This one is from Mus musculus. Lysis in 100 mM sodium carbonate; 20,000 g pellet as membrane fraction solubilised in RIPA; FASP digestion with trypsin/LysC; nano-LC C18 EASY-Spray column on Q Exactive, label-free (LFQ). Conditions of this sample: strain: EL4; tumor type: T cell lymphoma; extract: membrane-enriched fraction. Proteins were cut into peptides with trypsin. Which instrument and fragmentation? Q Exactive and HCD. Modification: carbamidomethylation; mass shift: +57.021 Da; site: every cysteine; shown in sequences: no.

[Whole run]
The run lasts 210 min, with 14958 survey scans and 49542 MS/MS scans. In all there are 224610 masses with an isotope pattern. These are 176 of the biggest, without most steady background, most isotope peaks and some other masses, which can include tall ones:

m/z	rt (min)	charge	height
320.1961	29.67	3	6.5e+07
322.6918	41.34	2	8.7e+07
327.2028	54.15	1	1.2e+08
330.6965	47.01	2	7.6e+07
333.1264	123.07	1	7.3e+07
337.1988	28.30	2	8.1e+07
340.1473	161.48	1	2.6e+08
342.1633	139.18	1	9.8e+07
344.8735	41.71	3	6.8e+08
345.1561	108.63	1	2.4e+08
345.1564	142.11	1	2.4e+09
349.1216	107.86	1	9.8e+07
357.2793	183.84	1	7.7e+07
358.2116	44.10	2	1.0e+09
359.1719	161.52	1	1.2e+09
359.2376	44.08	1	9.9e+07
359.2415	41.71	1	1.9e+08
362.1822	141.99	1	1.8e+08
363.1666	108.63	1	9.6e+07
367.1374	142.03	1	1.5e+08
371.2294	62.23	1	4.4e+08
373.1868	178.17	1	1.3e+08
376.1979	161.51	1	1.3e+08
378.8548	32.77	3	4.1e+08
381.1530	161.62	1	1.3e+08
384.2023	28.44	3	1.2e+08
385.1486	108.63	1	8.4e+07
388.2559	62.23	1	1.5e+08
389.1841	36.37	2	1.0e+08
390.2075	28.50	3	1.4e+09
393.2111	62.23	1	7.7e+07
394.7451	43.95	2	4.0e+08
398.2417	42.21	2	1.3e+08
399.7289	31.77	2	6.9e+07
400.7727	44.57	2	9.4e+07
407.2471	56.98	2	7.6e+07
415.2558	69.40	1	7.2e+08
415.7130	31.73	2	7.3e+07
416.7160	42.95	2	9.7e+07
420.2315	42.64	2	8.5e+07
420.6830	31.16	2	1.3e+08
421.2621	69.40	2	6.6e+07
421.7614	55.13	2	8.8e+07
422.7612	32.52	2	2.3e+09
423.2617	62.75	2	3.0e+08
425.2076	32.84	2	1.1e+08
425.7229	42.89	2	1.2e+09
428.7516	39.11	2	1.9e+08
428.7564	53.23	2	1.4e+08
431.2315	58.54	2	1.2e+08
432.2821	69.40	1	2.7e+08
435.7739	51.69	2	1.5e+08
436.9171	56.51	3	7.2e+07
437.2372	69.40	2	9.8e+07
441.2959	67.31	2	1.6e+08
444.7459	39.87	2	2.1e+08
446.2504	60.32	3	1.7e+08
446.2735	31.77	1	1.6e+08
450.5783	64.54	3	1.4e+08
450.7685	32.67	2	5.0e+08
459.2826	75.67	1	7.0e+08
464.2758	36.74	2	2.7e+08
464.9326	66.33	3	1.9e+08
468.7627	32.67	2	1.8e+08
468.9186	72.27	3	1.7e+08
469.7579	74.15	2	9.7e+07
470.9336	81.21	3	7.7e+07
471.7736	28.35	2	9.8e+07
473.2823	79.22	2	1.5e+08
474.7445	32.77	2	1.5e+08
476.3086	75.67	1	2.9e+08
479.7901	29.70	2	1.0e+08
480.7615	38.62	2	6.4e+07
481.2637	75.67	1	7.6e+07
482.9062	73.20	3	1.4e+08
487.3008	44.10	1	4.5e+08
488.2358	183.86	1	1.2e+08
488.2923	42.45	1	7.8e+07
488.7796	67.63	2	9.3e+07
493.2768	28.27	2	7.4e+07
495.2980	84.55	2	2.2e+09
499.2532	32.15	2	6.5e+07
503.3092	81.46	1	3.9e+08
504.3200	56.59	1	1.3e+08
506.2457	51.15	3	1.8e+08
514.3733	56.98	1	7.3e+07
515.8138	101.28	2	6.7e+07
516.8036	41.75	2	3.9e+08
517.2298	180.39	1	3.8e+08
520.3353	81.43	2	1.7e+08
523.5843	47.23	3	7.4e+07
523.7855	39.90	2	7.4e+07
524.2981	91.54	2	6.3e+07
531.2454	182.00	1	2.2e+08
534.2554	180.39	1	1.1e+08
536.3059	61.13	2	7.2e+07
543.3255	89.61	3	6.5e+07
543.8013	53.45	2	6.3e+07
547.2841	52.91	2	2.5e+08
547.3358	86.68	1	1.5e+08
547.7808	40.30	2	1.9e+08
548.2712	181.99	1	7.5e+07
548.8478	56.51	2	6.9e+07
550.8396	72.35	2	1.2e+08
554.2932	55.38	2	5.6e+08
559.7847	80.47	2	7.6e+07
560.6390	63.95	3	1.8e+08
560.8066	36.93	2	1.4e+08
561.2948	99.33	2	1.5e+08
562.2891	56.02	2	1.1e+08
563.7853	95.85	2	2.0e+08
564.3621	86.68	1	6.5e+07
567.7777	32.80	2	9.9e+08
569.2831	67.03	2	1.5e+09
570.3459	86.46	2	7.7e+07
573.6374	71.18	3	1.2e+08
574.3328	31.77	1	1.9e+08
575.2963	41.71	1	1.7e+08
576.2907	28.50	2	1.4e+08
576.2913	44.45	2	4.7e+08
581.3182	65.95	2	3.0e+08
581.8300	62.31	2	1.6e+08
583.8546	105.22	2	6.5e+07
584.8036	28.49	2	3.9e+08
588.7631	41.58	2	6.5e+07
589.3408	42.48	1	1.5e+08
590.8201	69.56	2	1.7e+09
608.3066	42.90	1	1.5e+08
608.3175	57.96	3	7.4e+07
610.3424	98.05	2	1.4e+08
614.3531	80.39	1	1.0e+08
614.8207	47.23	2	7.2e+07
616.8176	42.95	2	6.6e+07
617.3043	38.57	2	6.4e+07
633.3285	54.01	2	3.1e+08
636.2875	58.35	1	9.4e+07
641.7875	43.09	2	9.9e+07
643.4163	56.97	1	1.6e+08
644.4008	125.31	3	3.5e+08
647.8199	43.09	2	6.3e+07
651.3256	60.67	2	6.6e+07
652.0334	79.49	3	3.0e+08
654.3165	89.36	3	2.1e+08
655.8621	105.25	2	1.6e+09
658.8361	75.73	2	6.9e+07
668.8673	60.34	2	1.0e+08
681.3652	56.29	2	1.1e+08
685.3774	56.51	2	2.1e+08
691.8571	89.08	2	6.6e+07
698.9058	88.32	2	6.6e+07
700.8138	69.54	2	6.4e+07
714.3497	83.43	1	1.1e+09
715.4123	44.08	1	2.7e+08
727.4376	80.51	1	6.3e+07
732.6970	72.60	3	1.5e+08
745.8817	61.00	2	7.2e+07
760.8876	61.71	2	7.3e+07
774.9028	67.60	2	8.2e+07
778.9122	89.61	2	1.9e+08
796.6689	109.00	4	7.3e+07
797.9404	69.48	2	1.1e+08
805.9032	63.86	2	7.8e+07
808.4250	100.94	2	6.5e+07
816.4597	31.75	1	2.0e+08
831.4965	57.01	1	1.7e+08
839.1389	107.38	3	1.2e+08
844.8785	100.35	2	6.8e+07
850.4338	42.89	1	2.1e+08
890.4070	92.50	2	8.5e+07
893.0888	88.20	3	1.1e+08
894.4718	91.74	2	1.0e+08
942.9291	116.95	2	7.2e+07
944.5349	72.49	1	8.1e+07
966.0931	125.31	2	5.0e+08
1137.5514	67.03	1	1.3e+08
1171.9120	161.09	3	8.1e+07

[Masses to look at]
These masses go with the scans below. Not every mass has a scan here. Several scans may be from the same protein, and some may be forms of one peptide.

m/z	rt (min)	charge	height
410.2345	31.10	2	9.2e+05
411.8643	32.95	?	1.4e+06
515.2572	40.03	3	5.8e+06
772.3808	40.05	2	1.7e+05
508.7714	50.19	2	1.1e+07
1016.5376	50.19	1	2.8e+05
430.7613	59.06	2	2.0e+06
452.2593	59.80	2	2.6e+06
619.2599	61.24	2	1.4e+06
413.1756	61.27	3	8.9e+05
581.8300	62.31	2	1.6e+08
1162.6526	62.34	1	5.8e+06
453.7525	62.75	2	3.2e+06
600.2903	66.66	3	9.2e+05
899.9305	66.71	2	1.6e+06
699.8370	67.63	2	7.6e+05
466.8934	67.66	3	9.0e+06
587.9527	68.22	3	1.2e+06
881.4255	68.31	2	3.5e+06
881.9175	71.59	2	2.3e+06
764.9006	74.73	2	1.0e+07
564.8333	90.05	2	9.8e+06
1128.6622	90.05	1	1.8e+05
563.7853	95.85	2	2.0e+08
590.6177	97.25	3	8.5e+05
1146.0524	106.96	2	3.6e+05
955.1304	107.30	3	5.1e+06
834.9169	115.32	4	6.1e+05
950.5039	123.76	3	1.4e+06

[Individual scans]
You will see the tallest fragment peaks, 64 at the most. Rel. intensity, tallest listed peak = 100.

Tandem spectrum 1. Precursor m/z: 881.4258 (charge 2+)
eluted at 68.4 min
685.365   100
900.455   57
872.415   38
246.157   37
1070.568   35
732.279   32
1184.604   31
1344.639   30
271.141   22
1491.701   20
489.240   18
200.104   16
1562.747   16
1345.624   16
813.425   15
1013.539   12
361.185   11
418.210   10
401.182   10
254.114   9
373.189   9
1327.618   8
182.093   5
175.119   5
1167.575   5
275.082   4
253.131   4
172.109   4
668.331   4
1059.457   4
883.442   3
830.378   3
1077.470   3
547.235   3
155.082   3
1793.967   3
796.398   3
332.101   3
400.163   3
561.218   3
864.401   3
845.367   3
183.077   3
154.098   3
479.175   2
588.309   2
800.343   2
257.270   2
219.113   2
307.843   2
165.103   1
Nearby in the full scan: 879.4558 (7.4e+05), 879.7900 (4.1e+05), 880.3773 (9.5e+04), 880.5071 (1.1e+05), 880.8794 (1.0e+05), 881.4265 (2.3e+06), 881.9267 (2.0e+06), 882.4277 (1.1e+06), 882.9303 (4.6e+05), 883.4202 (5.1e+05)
Fragment assignments:
175.119 → y1 +R
246.157 → y2 +A
361.185 → y3 +D
489.240 → y4 +Q
588.309 → y5 +V
685.365 → y6 +P
813.425 → y7 +Q
900.455 → y8 +S
1013.539 → y9 +L
1070.568 → y10 +G
1184.604 → y11 +N
1344.639 → y12 +C
1491.701 → y13 +F
1562.747 → y14 +A
200.104 → b2 +QA
271.141 → b3 +A
418.210 → b4 +F
1077.470 → b10
668.331 → y6-NH3
796.398 → y7-NH3
1167.575 → y11-NH3
1327.618 → y12-NH3
182.093 → b2-H2O
183.077 → b2-NH3
253.131 → b3-H2O
254.114 → b3-NH3
401.182 → b4-NH3
561.218 → b5-NH3
732.279 → b7-NH3
845.367 → b8-NH3
172.109 → a2
872.415 → p-H2O++
219.113 → int AF
275.082 → int CN
332.101 → int CNG
479.175 → int FCNG
Assignment: QAAFCNGLSQPVQDAR 99%
From: Programmed cell death protein 1 (Pdcd1, Q02242)

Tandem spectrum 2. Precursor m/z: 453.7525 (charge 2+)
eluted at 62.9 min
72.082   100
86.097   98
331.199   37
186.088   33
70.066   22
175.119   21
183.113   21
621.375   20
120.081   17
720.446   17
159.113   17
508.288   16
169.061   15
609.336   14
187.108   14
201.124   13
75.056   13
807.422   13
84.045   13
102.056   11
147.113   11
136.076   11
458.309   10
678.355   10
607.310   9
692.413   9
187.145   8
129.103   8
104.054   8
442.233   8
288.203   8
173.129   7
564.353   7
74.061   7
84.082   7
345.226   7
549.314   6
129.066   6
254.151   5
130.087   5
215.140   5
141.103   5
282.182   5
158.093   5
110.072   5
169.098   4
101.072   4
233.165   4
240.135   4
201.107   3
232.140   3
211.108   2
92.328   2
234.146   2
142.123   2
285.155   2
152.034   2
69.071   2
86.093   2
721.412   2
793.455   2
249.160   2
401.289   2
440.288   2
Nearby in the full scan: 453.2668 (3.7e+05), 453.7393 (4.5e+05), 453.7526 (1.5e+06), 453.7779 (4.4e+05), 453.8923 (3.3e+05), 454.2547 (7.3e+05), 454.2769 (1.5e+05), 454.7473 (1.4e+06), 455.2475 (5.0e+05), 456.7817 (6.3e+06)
Fragment assignments:
147.113 → y1 +K
234.146 → y2 +S
331.199 → y3 +P
607.310 → y5 +FE
807.422 → y7 +SL
187.108 → b2 +VS
129.103 → y1-H2O
130.087 → y1-NH3
442.233 → y4-H2O
169.098 → b2-H2O
282.182 → b3-H2O
159.113 → a2
173.129 → int SL-CO
183.113 → int SL-H2O
201.124 → int SL
70.066 → Imm-P
72.082 → Imm-V
84.045 → Imm-E-H2O
84.082 → Imm-K-NH3
86.097 → Imm-L/I
102.056 → Imm-E
120.081 → Imm-F
Assignment: VSLFEPSK 99%
From: T-cell receptor beta-2 chain C region (P01851)
Probably mixed in: GQVYILGR (2+), giving y1 175.119, b2 186.088, y2 232.140, b3 285.155, y3 345.226, y4 458.309, y5 621.375, y6 720.446

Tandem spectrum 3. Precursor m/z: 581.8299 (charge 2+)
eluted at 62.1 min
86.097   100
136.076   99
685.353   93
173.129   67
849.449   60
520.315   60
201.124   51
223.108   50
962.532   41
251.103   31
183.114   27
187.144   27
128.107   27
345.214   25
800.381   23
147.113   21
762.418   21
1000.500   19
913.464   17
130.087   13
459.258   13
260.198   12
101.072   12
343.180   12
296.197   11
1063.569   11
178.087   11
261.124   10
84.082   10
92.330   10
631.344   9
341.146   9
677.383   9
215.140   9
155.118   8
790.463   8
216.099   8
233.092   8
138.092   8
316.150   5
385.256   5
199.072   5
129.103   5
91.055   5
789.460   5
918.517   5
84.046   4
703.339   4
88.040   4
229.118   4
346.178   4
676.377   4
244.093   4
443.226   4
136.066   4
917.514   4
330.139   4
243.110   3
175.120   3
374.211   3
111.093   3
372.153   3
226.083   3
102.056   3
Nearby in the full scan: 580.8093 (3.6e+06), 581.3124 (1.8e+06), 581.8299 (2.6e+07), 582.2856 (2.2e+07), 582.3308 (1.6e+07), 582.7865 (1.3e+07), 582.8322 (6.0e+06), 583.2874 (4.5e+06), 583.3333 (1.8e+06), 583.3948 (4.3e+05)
Fragment assignments:
147.113 → y1 +K
260.198 → y2 +I
520.315 → y4 +PY
762.418 → y6 +NQ
849.449 → y7 +S
962.532 → y8 +L
201.124 → b2 +VT
129.103 → y1-H2O
130.087 → y1-NH3
631.344 → y5-NH3
183.114 → b2-H2O
296.197 → b3-H2O
173.129 → a2
187.144 → int TL-CO
215.140 → int TL
243.110 → int NQ
261.124 → int PY
330.139 → int SNQ
374.211 → int PYI
443.226 → int LSNQ
84.046 → Imm-Q-NH3
84.082 → Imm-K-NH3
86.097 → Imm-L/I
101.072 → Imm-Q
136.076 → Imm-Y
Assignment: VTLSNQPYIK 99%
From: Thy-1 membrane glycoprotein (Thy1, P01831)
Probably mixed in: YSLDPENPTK (2+), giving b2 251.103, y3 345.214, y4 459.258, y6 685.353, y7 800.381, y8 913.464, y9 1000.500

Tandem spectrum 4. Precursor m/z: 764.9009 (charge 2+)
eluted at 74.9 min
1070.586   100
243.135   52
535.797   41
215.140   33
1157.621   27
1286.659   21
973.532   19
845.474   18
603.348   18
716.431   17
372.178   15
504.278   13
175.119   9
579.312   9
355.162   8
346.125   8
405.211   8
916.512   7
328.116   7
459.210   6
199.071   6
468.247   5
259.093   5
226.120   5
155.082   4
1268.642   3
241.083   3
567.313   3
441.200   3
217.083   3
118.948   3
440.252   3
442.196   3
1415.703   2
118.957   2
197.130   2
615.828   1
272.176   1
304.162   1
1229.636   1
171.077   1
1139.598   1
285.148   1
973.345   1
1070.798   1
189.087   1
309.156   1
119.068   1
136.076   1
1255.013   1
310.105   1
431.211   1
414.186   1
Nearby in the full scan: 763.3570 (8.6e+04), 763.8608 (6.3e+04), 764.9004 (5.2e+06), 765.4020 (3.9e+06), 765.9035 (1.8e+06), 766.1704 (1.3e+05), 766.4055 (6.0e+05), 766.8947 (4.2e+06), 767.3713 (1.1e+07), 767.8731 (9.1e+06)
Fragment assignments:
175.119 → y1 +R
304.162 → y2 +E
405.211 → y3 +T
504.278 → y4 +V
603.348 → y5 +V
716.431 → y6 +L
845.474 → y7 +E
916.512 → y8 +A
973.532 → y9 +G
1070.586 → y10 +P
535.797 → y10++
1157.621 → y11 +S
579.312 → y11++
1286.659 → y12 +E
1415.703 → y13 +E
243.135 → b2 +IE
372.178 → b3 +E
459.210 → b4 +S
1139.598 → y11-H2O
1268.642 → y12-H2O
441.200 → b4-H2O
215.140 → a2
431.211 → a4
155.082 → int PG
189.087 → int ES-CO
199.071 → int ES-H2O
217.083 → int ES
226.120 → int PGA
241.083 → int EE-H2O
259.093 → int EE
328.116 → int EES-H2O
346.125 → int EES
355.162 → int PGAE
468.247 → int PGAEL
567.313 → int PGAELV
Assignment: IEESPGAELVVTER 99%
From: Programmed cell death protein 1 (Pdcd1, Q02242)

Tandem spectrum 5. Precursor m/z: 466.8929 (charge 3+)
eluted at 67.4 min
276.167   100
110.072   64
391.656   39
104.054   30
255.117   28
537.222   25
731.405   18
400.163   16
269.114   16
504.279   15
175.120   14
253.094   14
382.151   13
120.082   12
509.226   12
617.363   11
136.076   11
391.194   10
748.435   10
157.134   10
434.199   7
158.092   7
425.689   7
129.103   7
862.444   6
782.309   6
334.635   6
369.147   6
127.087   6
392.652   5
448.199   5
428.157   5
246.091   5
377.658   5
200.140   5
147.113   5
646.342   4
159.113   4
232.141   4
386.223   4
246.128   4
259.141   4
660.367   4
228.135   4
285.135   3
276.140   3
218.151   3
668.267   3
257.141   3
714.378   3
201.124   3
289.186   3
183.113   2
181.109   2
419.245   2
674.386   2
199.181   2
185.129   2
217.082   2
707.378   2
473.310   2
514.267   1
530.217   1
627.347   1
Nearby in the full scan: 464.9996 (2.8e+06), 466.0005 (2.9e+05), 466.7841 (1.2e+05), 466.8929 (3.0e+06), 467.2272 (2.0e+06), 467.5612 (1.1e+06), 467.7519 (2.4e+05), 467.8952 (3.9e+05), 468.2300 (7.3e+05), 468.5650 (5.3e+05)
Fragment assignments:
175.120 → y1 +R
276.167 → y2 +T
391.194 → y3 +D
504.279 → y4 +L
617.363 → y5 +I
731.405 → y6 +N
862.444 → y7 +M
253.094 → b2 +HD
400.163 → b3 +F
537.222 → b4 +H
269.114 → b4++
668.267 → b5 +M
334.635 → b5++
782.309 → b6 +N
391.656 → b6++
448.199 → b7++ +I
158.092 → y1-NH3
259.141 → y2-NH3
714.378 → y6-NH3
382.151 → b3-H2O
509.226 → a4
200.140 → int NI-CO
217.082 → int DT
228.135 → int NI
246.091 → int MN
257.141 → int FH-CO
285.135 → int FH
530.217 → int FHMN
104.054 → Imm-M
110.072 → Imm-H
120.082 → Imm-F
Assignment: HDFHMNILDTR 99%
From: Programmed cell death protein 1 (Pdcd1, Q02242)

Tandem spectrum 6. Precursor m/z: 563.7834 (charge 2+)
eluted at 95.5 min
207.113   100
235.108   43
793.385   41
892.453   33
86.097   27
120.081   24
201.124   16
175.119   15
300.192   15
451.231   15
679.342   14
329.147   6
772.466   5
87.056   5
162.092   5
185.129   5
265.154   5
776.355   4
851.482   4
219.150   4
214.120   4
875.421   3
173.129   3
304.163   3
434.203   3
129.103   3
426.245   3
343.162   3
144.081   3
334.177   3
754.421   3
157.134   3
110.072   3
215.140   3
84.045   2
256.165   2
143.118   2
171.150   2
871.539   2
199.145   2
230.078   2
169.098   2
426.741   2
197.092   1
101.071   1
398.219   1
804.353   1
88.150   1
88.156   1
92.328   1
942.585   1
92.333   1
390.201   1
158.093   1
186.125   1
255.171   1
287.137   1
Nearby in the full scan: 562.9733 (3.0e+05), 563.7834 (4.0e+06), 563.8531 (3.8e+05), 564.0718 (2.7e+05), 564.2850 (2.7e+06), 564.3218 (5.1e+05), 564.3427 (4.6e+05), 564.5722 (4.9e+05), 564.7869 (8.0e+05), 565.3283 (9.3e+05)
Fragment assignments:
175.119 → y1 +R
793.385 → y6
892.453 → y7 +V
235.108 → b2 +FS
334.177 → b3 +V
158.093 → y1-NH3
207.113 → a2
84.045 → Imm-E-H2O
120.081 → Imm-F
Assignment: FSVKM(ox)VEDR 65%; or something else 35%
From: Cilia and flagella associated protein 100 (Cfap100, A0A0N4SUU7), if the peptide is right

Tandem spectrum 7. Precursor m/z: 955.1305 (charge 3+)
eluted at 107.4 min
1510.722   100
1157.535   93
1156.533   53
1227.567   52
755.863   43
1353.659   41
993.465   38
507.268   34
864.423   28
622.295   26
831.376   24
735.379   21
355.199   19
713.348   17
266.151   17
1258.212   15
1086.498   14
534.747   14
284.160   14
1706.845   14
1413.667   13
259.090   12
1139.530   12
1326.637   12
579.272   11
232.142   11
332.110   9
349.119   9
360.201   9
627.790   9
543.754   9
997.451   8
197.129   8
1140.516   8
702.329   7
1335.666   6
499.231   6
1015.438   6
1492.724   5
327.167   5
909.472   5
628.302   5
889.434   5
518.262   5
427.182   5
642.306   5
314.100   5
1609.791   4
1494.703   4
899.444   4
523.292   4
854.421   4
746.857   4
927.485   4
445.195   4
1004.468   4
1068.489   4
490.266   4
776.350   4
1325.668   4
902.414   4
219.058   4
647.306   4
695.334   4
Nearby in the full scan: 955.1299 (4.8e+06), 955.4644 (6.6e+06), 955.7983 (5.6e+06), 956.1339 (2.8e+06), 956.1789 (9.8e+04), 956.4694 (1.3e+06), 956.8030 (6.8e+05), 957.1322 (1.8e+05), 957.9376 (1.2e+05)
Fragment assignments:
232.142 → y2 +GR
360.201 → y3 +Q
507.268 → y4 +F
622.295 → y5 +D
735.379 → y6 +L
864.423 → y7 +E
993.465 → y8 +E
1156.533 → y9 +Y
1227.567 → y10 +A
1326.637 → y11 +V
1413.667 → y12 +S
1510.722 → y13 +P
755.863 → y13++
1609.791 → y14 +V
1706.845 → y15 +P
332.110 → b3 +DDT
445.195 → b4 +L
702.329 → b6 +KE
831.376 → b7 +E
1086.498 → b10 +PSA
543.754 → b10++
1157.535 → b11 +A
579.272 → b11++
1353.659 → b13 +PV
854.421 → b17++
1492.724 → y13-H2O
746.857 → y13-H2O++
314.100 → b3-H2O
427.182 → b4-H2O
997.451 → b9-H2O
499.231 → b9-H2O++
1068.489 → b10-H2O
534.747 → b10-H2O++
1139.530 → b11-H2O
1140.516 → b11-NH3
1325.668 → a13
197.129 → int PV
266.151 → int VPS-H2O
284.160 → int VPS
327.167 → int PSAA
355.199 → int PSVA
518.262 → int PSVAY
523.292 → int PSAAPV
647.306 → int PSVAYE
Assignment: DDTLKEEPSAAPVPSVAYEELDFQGR 99%
From: Programmed cell death protein 1 (Pdcd1, Q02242)

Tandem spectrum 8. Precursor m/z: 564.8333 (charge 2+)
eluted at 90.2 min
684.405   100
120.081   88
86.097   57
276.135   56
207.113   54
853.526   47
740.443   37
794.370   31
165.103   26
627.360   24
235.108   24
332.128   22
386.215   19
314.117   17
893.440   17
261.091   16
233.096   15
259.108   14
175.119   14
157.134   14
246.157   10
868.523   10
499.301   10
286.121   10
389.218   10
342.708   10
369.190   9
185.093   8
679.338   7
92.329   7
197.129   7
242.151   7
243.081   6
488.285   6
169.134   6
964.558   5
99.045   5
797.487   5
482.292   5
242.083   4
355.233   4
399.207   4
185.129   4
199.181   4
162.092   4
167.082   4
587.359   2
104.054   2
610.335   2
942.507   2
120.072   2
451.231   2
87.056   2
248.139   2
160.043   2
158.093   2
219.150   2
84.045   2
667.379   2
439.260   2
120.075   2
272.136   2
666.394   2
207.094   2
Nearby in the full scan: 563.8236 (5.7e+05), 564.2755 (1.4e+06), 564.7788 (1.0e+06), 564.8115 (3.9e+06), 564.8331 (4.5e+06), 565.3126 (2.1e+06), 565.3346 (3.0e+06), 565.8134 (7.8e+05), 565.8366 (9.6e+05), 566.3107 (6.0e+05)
Fragment assignments:
175.119 → y1 +R
386.215 → y3 +PN
499.301 → y4 +L
627.360 → y5 +Q
740.443 → y6 +I
853.526 → y7 +I
276.135 → b2 +FQ
389.218 → b3 +I
158.093 → y1-NH3
272.136 → y2-NH3
369.190 → y3-NH3
610.335 → y5-NH3
964.558 → y8-NH3
259.108 → b2-NH3
248.139 → a2
242.151 → int QI
355.233 → int QII
84.045 → Imm-Q-NH3
86.097 → Imm-L/I
87.056 → Imm-N
120.081 → Imm-F
Assignment: FQIIQLPNR 99%
From: Programmed cell death protein 1 (Pdcd1, Q02242)
Probably mixed in: EMAIPVLEAR (2+), giving y2 246.157, b2 261.091, b3 332.128, y4 488.285, y6 684.405, y7 797.487, y8 868.523

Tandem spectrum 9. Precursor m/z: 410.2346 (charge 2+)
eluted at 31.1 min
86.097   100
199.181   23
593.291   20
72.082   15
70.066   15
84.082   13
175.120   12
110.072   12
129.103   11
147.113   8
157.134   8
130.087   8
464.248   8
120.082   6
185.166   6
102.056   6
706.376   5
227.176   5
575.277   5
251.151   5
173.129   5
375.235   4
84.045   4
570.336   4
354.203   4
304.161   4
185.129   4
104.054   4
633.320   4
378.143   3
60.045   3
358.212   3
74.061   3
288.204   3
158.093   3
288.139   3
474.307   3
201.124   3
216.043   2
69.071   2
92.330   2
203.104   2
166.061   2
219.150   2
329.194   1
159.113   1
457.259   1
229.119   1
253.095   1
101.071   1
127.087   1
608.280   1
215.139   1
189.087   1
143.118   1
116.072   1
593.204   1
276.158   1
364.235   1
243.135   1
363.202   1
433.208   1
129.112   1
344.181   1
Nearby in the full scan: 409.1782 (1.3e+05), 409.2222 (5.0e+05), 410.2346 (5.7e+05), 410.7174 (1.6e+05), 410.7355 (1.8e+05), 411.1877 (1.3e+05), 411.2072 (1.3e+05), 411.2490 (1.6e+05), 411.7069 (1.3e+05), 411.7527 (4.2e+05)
Fragment assignments:
175.120 → y1 +R
363.202 → y3 +ST
464.248 → y4 +T
593.291 → y5 +E
706.376 → y6 +L
227.176 → b2 +IL
158.093 → y1-NH3
575.277 → y5-H2O
199.181 → a2
189.087 → int TS
215.139 → int LE-CO
243.135 → int LE
344.181 → int LET
60.045 → Imm-S
74.061 → Imm-T
84.045 → Imm-E-H2O
86.097 → Imm-L/I
102.056 → Imm-E
Assignment: ILETSTR 99%
From: Programmed cell death protein 1 (Pdcd1, Q02242)

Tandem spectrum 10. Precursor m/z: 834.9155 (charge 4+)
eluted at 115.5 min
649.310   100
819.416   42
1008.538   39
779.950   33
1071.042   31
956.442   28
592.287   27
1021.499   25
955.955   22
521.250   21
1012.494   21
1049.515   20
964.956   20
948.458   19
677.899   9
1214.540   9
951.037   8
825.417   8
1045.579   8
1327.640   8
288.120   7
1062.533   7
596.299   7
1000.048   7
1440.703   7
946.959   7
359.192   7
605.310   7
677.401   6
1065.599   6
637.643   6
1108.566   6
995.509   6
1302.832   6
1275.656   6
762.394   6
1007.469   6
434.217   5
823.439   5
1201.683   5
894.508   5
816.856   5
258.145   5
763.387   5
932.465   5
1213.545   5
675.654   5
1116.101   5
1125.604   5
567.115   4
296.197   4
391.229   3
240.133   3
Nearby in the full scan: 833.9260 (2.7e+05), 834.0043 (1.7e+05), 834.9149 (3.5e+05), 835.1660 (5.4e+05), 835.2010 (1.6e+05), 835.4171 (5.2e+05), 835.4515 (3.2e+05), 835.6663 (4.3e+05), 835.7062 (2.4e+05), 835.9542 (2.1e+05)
Fragment assignments:
434.217 → y4
521.250 → y5 +S
592.287 → y6 +A
649.310 → y7 +G
762.394 → y8 +L
819.416 → y9 +G
948.458 → y10 +E
1049.515 → y11 +T
258.145 → b2 +EK
359.192 → b3 +T
964.956 → b17++
1021.499 → b18++ +I
1071.042 → b19++ +V
763.387 → b20+++ +F
240.133 → b2-H2O
955.955 → b17-H2O++
956.442 → b17-NH3++
1012.494 → b18-H2O++
288.120 → int TEG
Assignment: EKTPELPTACVHTEYATIVFTEGLGASAMGR 90%
From: Programmed cell death protein 1 (Pdcd1, Q02242)

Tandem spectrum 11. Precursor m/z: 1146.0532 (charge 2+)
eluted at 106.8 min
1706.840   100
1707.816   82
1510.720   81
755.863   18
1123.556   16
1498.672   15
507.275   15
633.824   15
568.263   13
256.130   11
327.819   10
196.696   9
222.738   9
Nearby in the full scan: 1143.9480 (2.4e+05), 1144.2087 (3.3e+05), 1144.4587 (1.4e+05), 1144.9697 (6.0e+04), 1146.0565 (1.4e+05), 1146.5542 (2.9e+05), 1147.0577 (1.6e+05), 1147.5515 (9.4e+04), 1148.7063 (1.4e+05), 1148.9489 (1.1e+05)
Against scan 7, this peptide measures about 572.28 Da lighter. Shared peaks include scan 7's y4, y13, y13++ and y15.
Fragment assignments:
507.275 → y4
1510.720 → y13
755.863 → y13++
1706.840 → y15 +PV
256.130 → int PSA
Assignment: EEPSAAPVPSVAYEELDFQGR 60%; or something else 40%
From: Programmed cell death protein 1 (Pdcd1, Q02242), if the peptide is right

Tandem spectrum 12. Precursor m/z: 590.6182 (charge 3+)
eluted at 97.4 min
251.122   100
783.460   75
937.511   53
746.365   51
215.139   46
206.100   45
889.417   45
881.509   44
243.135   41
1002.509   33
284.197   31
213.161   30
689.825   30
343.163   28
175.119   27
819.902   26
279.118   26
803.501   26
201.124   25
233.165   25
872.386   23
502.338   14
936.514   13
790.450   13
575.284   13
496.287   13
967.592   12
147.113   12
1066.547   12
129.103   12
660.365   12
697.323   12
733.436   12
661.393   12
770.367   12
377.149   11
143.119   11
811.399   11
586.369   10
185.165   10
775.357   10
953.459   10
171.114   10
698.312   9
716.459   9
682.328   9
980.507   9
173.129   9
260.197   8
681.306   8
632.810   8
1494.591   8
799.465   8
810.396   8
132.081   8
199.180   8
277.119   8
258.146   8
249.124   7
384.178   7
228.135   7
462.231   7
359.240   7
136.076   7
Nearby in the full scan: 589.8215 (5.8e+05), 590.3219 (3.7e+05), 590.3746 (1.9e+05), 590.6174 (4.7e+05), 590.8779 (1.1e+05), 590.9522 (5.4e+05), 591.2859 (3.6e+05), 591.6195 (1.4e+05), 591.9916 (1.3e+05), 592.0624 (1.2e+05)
Fragment assignments:
147.113 → y1 +K
889.417 → y7
1002.509 → y8 +L
575.284 → y9++ +F
632.810 → y10++ +D
689.825 → y11++ +N
746.365 → y12++ +L
819.902 → y13++ +F
279.118 → b2 +MF
129.103 → y1-H2O
872.386 → y7-NH3
681.306 → y11-NH3++
251.122 → a2
343.163 → int LND
377.149 → int NDF
Assignment: MFLNDFLNDQNRDK 99%
From: Hydroxymethylglutaryl-CoA synthase, cytoplasmic (Hmgcs1, Q8JZK9)

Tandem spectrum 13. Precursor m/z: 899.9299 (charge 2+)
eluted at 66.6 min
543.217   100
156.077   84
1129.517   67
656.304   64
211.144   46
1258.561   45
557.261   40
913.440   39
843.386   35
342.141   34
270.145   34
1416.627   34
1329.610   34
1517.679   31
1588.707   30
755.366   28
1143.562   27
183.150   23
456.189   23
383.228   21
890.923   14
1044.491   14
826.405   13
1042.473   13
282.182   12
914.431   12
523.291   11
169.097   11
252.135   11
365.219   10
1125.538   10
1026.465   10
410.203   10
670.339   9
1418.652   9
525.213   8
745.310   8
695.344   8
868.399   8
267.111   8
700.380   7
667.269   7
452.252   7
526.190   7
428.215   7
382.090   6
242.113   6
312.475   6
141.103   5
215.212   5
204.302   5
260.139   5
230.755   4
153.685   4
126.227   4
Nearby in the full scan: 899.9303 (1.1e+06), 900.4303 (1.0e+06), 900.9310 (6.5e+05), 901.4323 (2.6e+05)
Fragment assignments:
156.077 → y1 +H
342.141 → y3 +GE
456.189 → y4 +N
543.217 → y5 +S
656.304 → y6 +I
755.366 → y7 +V
826.405 → y8 +A
913.440 → y9 +S
1042.473 → y10 +E
1129.517 → y11 +S
1258.561 → y12 +E
1329.610 → y13 +A
1416.627 → y14 +S
1517.679 → y15 +T
1588.707 → y16 +A
843.386 → y17++ +P
211.144 → b2 +LP
282.182 → b3 +A
383.228 → b4 +T
670.339 → b7 +SAE
1044.491 → b11
1143.562 → b12 +V
267.111 → y2-H2O
525.213 → y5-H2O
526.190 → y5-NH3
365.219 → b4-H2O
452.252 → b5-H2O
523.291 → b6-H2O
868.399 → b9-H2O
1026.465 → b11-H2O
1125.538 → b12-H2O
183.150 → a2
890.923 → p-H2O++
141.103 → int PA-CO
169.097 → int PA
252.135 → int PAT-H2O
270.145 → int PAT
428.215 → int PATSA
557.261 → int PATSAE
Assignment: LPATSAESESAVISNGEH 99%
From: Hydroxymethylglutaryl-CoA synthase, cytoplasmic (Hmgcs1, Q8JZK9)

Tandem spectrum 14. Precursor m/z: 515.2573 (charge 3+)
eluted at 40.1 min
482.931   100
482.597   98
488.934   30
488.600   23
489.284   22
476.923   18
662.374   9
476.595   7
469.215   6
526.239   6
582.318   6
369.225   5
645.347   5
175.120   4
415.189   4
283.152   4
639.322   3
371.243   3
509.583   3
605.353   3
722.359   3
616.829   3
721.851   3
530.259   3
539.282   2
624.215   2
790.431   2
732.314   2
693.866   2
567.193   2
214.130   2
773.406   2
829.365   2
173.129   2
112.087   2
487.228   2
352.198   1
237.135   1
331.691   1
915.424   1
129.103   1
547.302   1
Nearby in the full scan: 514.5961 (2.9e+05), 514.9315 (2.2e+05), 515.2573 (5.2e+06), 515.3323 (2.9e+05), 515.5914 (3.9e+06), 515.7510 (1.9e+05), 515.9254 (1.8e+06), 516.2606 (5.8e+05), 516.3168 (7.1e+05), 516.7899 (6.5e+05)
Fragment assignments:
175.120 → y1 +R
369.225 → y3 +PP
489.284 → y9++
582.318 → y11++ +AD
214.130 → b2 +RG
567.193 → b5 +S(ph)AD
624.215 → b6 +G
352.198 → y3-NH3
605.353 → y5-NH3
662.374 → y6-NH3
331.691 → y6-NH3++
790.431 → y7-NH3
616.829 → y12-H3PO4++
645.347 → y13-H3PO4++
283.152 → b3-H3PO4
469.215 → b5-H3PO4
526.239 → b6-H3PO4
639.322 → b7-H3PO4
539.282 → b11-H3PO4++
482.597 → p-H3PO4+++
509.583 → p-NH3+++
112.087 → Imm-R-NH3
482.931 → p-H3PO4+++ isotope
Assignment: RGS(ph)ADGLQGPRPPR 99%
From: Programmed cell death protein 1 (Pdcd1, Q02242)

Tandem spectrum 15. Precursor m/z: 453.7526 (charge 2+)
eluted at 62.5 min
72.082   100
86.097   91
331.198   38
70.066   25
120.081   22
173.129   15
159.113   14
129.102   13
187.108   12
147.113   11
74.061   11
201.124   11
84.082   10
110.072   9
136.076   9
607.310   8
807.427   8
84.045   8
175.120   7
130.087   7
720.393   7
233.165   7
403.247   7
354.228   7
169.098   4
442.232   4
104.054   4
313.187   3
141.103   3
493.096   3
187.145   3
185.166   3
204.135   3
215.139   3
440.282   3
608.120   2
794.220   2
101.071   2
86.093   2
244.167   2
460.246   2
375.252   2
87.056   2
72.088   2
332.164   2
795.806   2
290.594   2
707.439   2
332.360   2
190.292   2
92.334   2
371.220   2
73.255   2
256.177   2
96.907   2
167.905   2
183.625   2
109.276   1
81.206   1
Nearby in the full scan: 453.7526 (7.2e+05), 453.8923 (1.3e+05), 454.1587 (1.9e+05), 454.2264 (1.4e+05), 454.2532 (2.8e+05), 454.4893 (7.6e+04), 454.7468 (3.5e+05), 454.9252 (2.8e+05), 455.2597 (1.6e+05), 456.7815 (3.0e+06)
Same precursor as scan 2 and at about the same time. The peaks in common include that scan's b2, y1, y3, y5 and y7.
Fragment assignments:
147.113 → y1 +K
331.198 → y3 +PS
460.246 → y4 +E
607.310 → y5 +F
720.393 → y6 +L
807.427 → y7 +S
187.108 → b2 +VS
129.102 → y1-H2O
130.087 → y1-NH3
313.187 → y3-H2O
442.232 → y4-H2O
169.098 → b2-H2O
159.113 → a2
173.129 → int SL-CO
201.124 → int SL
70.066 → Imm-P
72.082 → Imm-V
84.045 → Imm-E-H2O
84.082 → Imm-K-NH3
86.097 → Imm-L/I
120.081 → Imm-F
Assignment: VSLFEPSK 99%
From: T-cell receptor beta-2 chain C region (P01851)

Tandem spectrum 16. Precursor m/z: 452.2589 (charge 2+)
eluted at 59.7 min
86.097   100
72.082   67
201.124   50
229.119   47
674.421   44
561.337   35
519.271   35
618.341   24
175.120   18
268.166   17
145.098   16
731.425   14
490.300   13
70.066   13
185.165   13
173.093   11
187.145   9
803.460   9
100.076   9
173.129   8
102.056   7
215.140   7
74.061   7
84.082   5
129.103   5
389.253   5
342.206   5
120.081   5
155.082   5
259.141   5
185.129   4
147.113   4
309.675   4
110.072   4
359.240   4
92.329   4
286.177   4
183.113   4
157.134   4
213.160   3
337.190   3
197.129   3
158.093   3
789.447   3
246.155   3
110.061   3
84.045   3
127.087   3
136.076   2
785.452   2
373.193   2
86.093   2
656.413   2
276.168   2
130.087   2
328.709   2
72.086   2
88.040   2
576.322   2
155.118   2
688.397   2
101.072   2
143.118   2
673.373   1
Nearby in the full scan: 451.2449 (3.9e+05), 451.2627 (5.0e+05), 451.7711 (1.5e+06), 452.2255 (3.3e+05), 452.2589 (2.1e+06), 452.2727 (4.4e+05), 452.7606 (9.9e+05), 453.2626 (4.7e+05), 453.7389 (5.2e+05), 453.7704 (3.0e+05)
Fragment assignments:
175.120 → y1 +R
246.155 → y2 +A
359.240 → y3 +L
519.271 → y4 +C
618.341 → y5 +V
309.675 → y5++
731.425 → y6 +L
173.093 → b2 +AT
286.177 → b3 +L
158.093 → y1-NH3
155.082 → b2-H2O
268.166 → b3-H2O
145.098 → a2
157.134 → int LA-CO
185.129 → int LA
185.165 → int LV-CO
187.145 → int TL-CO
197.129 → int TL-H2O
213.160 → int LV
215.140 → int TL
373.193 → int LVC
72.082 → Imm-V
74.061 → Imm-T
86.097 → Imm-L/I
Assignment: ATLVCLAR 99%
From: T-cell receptor beta-2 chain C region (P01851)

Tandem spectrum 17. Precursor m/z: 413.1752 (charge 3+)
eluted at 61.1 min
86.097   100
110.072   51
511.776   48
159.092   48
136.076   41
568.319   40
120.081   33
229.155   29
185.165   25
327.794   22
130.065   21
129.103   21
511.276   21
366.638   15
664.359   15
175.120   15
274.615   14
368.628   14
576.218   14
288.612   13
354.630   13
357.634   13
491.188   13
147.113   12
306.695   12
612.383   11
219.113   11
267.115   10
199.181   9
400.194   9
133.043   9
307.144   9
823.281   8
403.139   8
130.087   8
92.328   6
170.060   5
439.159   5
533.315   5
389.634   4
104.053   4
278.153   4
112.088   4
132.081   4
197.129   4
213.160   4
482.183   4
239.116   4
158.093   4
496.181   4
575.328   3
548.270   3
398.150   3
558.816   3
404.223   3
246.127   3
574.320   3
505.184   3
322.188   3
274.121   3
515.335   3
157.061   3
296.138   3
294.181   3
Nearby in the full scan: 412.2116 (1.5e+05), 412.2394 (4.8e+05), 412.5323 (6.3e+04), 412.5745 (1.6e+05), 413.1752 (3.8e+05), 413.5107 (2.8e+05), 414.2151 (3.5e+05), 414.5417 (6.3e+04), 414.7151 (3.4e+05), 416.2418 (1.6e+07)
Fragment assignments:
229.155 → y2 +PL
439.159 → b4
576.218 → b5 +H
288.612 → b5++
368.628 → b6++ +C
823.281 → b7 +S
505.184 → b8++ +W
403.139 → b7-H2O++
496.181 → b8-H2O++
239.116 → a2
86.097 → Imm-L/I
110.072 → Imm-H
133.043 → Imm-C(cam)
159.092 → Imm-W
Assignment: HEDGHCSWPL 95%
From: Programmed cell death protein 1 (Pdcd1, Q02242)

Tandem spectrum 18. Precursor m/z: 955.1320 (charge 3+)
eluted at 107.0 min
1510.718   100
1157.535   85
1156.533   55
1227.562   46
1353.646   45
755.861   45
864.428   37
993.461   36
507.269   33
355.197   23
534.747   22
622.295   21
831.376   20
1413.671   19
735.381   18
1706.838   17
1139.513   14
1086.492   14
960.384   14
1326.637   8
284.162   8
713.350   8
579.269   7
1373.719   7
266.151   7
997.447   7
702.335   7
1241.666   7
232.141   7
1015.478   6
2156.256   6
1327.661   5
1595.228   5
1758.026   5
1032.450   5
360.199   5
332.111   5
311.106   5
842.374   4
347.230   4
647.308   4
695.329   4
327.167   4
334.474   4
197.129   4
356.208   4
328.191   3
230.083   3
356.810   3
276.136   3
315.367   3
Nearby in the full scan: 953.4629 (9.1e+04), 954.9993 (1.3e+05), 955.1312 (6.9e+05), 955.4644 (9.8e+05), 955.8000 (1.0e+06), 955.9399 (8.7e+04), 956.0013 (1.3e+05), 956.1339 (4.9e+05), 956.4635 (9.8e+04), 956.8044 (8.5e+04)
The same precursor as scan 7 and at about the same time. The peaks in common include scan 7's y8, y9, y10, y11, y12, y13, y13++ and y15.
Fragment assignments:
232.141 → y2 +GR
360.199 → y3 +Q
507.269 → y4 +F
622.295 → y5 +D
735.381 → y6 +L
864.428 → y7 +E
993.461 → y8 +E
1156.533 → y9 +Y
1227.562 → y10 +A
1326.637 → y11 +V
1413.671 → y12 +S
1510.718 → y13 +P
755.861 → y13++
1706.838 → y15 +PV
332.111 → b3 +DDT
702.335 → b6 +LKE
831.376 → b7 +E
1015.478 → b9 +PS
1086.492 → b10 +A
1157.535 → b11 +A
579.269 → b11++
1353.646 → b13 +PV
997.447 → b9-H2O
534.747 → b10-H2O++
1139.513 → b11-H2O
197.129 → int PV
266.151 → int VPS-H2O
276.136 → int FQ
284.162 → int VPS
327.167 → int PSAA
355.197 → int PSVA
647.308 → int PSVAYE
Assignment: DDTLKEEPSAAPVPSVAYEELDFQGR 99%
From: Programmed cell death protein 1 (Pdcd1, Q02242)

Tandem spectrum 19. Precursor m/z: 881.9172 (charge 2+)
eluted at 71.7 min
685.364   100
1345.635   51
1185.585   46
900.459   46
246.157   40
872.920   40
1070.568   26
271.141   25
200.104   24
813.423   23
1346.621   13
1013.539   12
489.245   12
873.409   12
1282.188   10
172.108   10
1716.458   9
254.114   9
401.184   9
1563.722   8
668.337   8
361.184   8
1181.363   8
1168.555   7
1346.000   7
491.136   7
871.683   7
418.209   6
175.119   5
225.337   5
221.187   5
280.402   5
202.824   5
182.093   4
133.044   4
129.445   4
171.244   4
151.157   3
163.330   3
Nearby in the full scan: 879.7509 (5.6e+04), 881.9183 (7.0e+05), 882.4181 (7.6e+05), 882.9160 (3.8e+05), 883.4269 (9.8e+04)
Compared with scan 1, the neutral mass is about 0.98 Da heavier. Shared peaks include that scan's y2, y3, y4, y6, y7, y8, y9 and y10. Shifted by that mass: that scan's y11 to 1185.585, y12 to 1345.635, y14 to 1563.722.
Fragment assignments:
175.119 → y1 +R
246.157 → y2 +A
361.184 → y3 +D
489.245 → y4 +Q
685.364 → y6 +PV
813.423 → y7 +Q
900.459 → y8 +S
1013.539 → y9 +L
1070.568 → y10 +G
1185.585 → y11 +N(deam)
1345.635 → y12 +C
1563.722 → y14 +AF
200.104 → b2 +QA
271.141 → b3 +A
418.209 → b4 +F
668.337 → y6-NH3
1168.555 → y11-NH3
182.093 → b2-H2O
254.114 → b3-NH3
401.184 → b4-NH3
172.108 → a2
872.920 → p-H2O++
873.409 → p-NH3++
133.044 → Imm-C(cam)
Assignment: QAAFCN(deam)GLSQPVQDAR 99%
From: Programmed cell death protein 1 (Pdcd1, Q02242)

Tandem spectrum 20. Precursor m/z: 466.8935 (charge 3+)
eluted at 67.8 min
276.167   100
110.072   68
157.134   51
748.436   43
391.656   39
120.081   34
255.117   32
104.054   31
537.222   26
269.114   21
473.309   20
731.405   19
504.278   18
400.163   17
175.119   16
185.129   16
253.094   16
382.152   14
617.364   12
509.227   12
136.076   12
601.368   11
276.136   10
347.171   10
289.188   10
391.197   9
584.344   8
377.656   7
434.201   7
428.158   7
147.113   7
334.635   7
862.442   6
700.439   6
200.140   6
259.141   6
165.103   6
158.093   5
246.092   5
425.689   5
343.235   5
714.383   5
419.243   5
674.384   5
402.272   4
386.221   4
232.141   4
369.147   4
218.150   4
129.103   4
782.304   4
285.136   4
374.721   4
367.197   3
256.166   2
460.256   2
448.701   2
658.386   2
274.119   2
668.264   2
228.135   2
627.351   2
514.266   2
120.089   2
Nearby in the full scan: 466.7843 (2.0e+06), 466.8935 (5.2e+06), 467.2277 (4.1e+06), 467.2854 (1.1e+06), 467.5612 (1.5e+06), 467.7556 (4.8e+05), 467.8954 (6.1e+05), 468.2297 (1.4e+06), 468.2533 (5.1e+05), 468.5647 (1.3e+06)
Same precursor as scan 5 and at about the same time. Shared peaks include that scan's b6++, y1, y2, y3, y4, y5, y6 and y7.
Fragment assignments:
175.119 → y1 +R
276.167 → y2 +T
391.197 → y3 +D
504.278 → y4 +L
617.364 → y5 +I
731.405 → y6 +N
862.442 → y7 +M
253.094 → b2 +HD
400.163 → b3 +F
537.222 → b4 +H
269.114 → b4++
668.264 → b5 +M
334.635 → b5++
782.304 → b6 +N
391.656 → b6++
158.093 → y1-NH3
259.141 → y2-NH3
714.383 → y6-NH3
382.152 → b3-H2O
509.227 → a4
200.140 → int NI-CO
228.135 → int NI
246.092 → int MN
285.136 → int FH
104.054 → Imm-M
110.072 → Imm-H
120.081 → Imm-F
Assignment: HDFHMNILDTR 99%
From: Programmed cell death protein 1 (Pdcd1, Q02242)

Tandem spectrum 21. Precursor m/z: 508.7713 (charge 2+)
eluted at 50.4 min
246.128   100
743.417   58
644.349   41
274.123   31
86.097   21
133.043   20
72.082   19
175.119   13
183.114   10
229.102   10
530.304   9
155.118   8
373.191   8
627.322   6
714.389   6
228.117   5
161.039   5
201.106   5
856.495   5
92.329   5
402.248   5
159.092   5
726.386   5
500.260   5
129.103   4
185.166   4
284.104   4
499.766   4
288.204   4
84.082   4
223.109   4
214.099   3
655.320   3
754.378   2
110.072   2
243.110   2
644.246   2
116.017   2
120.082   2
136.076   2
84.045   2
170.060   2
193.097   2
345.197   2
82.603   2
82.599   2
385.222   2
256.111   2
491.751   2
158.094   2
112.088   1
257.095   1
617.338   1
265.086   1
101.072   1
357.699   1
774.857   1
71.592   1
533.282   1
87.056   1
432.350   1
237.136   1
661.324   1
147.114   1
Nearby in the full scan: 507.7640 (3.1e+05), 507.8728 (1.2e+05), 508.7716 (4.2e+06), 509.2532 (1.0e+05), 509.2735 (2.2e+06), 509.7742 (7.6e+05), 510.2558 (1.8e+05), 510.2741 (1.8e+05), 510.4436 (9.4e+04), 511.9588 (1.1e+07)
Fragment assignments:
175.119 → y1 +R
288.204 → y2 +L
402.248 → y3 +N
530.304 → y4 +Q
644.349 → y5 +N
743.417 → y6 +V
856.495 → y7 +L
274.123 → b2 +CL
373.191 → b3 +V
158.094 → y1-NH3
385.222 → y3-NH3
627.322 → y5-NH3
726.386 → y6-NH3
256.111 → b2-H2O
133.043 → a1
246.128 → a2
345.197 → a3
499.766 → p-H2O++
500.260 → p-NH3++
243.110 → int NQ
72.082 → Imm-V
84.045 → Imm-Q-NH3
86.097 → Imm-L/I
87.056 → Imm-N
101.072 → Imm-Q
112.088 → Imm-R-NH3
Assignment: CLVNQNLR 99%
From: Thy-1 membrane glycoprotein (Thy1, P01831)

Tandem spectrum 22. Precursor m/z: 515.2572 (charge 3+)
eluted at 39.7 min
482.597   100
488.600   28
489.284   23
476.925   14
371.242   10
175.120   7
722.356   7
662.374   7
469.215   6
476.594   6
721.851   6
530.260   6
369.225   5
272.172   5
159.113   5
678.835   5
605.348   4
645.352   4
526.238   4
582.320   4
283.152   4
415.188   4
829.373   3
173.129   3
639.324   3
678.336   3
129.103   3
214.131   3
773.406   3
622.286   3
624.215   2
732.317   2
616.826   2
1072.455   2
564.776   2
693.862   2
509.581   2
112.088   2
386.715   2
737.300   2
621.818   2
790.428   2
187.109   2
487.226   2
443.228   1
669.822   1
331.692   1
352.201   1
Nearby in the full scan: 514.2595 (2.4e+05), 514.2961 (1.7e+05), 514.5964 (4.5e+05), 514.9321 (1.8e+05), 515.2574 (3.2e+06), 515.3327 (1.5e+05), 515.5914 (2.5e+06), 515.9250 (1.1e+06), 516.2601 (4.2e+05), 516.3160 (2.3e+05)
The same precursor as scan 14 and at about the same time. The peaks in common include scan 14's b2, b6, y1, y3, y9++ and y11++.
Fragment assignments:
175.120 → y1 +R
272.172 → y2 +P
369.225 → y3 +P
489.284 → y9++
582.320 → y11++ +AD
214.131 → b2 +RG
624.215 → b6
737.300 → b7 +L
352.201 → y3-NH3
605.348 → y5-NH3
662.374 → y6-NH3
331.692 → y6-NH3++
790.428 → y7-NH3
616.826 → y12-H3PO4++
283.152 → b3-H3PO4
469.215 → b5-H3PO4
526.238 → b6-H3PO4
639.324 → b7-H3PO4
482.597 → p-H3PO4+++
509.581 → p-NH3+++
112.088 → Imm-R-NH3
Assignment: RGS(ph)ADGLQGPRPPR 99%
From: Programmed cell death protein 1 (Pdcd1, Q02242)

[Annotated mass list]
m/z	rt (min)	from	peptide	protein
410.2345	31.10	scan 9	ILETSTR	Pdcd1
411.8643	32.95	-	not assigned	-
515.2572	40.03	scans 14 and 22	RGS(ph)ADGLQGPRPPR	Pdcd1
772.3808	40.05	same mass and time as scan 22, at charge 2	RGS(ph)ADGLQGPRPPR	Pdcd1
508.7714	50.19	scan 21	CLVNQNLR	Thy1
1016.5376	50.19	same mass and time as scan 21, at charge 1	CLVNQNLR	Thy1
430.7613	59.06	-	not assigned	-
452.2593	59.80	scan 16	ATLVCLAR	T-cell receptor beta-2 chain C region (P01851)
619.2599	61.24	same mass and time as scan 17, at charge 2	HEDGHCSWPL	Pdcd1
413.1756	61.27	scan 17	HEDGHCSWPL	Pdcd1
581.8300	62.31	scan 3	VTLSNQPYIK	Thy1
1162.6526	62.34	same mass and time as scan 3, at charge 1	VTLSNQPYIK	Thy1
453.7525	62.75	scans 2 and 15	VSLFEPSK	T-cell receptor beta-2 chain C region (P01851)
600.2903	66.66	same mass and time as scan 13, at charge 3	LPATSAESESAVISNGEH	Hmgcs1
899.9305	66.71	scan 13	LPATSAESESAVISNGEH	Hmgcs1
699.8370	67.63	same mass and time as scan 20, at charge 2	HDFHMNILDTR	Pdcd1
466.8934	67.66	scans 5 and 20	HDFHMNILDTR	Pdcd1
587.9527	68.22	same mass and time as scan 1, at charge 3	QAAFCNGLSQPVQDAR	Pdcd1
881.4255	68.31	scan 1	QAAFCNGLSQPVQDAR	Pdcd1
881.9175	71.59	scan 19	QAAFCN(deam)GLSQPVQDAR	Pdcd1
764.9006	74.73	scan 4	IEESPGAELVVTER	Pdcd1
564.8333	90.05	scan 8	FQIIQLPNR	Pdcd1
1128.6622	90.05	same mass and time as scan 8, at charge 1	FQIIQLPNR	Pdcd1
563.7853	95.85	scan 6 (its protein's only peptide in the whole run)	FSVKM(ox)VEDR (uncertain)	Cfap100, if the peptide is right (rests on one peptide)
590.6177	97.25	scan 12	MFLNDFLNDQNRDK	Hmgcs1
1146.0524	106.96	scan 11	EEPSAAPVPSVAYEELDFQGR (uncertain)	Pdcd1, if the peptide is right
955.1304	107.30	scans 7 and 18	DDTLKEEPSAAPVPSVAYEELDFQGR	Pdcd1
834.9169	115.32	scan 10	EKTPELPTACVHTEYATIVFTEGLGASAMGR	Pdcd1
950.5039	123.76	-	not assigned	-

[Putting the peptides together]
- Scans 1, 4, 5, 7, 8, 9, 10, 14, 17, 18, 19, 20 and 22: 9 peptides of Programmed cell death protein 1 (Pdcd1, Q02242). These scans cover residues 79-114, 134-154 and 208-288 of its 288 residues. Scan 11 may belong here too.
- Scans 2, 15 and 16: 2 peptides of T-cell receptor beta-2 chain C region (P01851). These scans cover residues 11-18 and 27-34 of its 173 residues.
- Scans 3 and 21: 2 peptides of Thy-1 membrane glycoprotein (Thy1, P01831). These scans cover residues 28-35 and 79-88 of its 162 residues.
- Scans 12 and 13: 2 peptides of Hydroxymethylglutaryl-CoA synthase, cytoplasmic (Hmgcs1, Q8JZK9). These scans cover residues 278-291 and 503-520 of its 520 residues.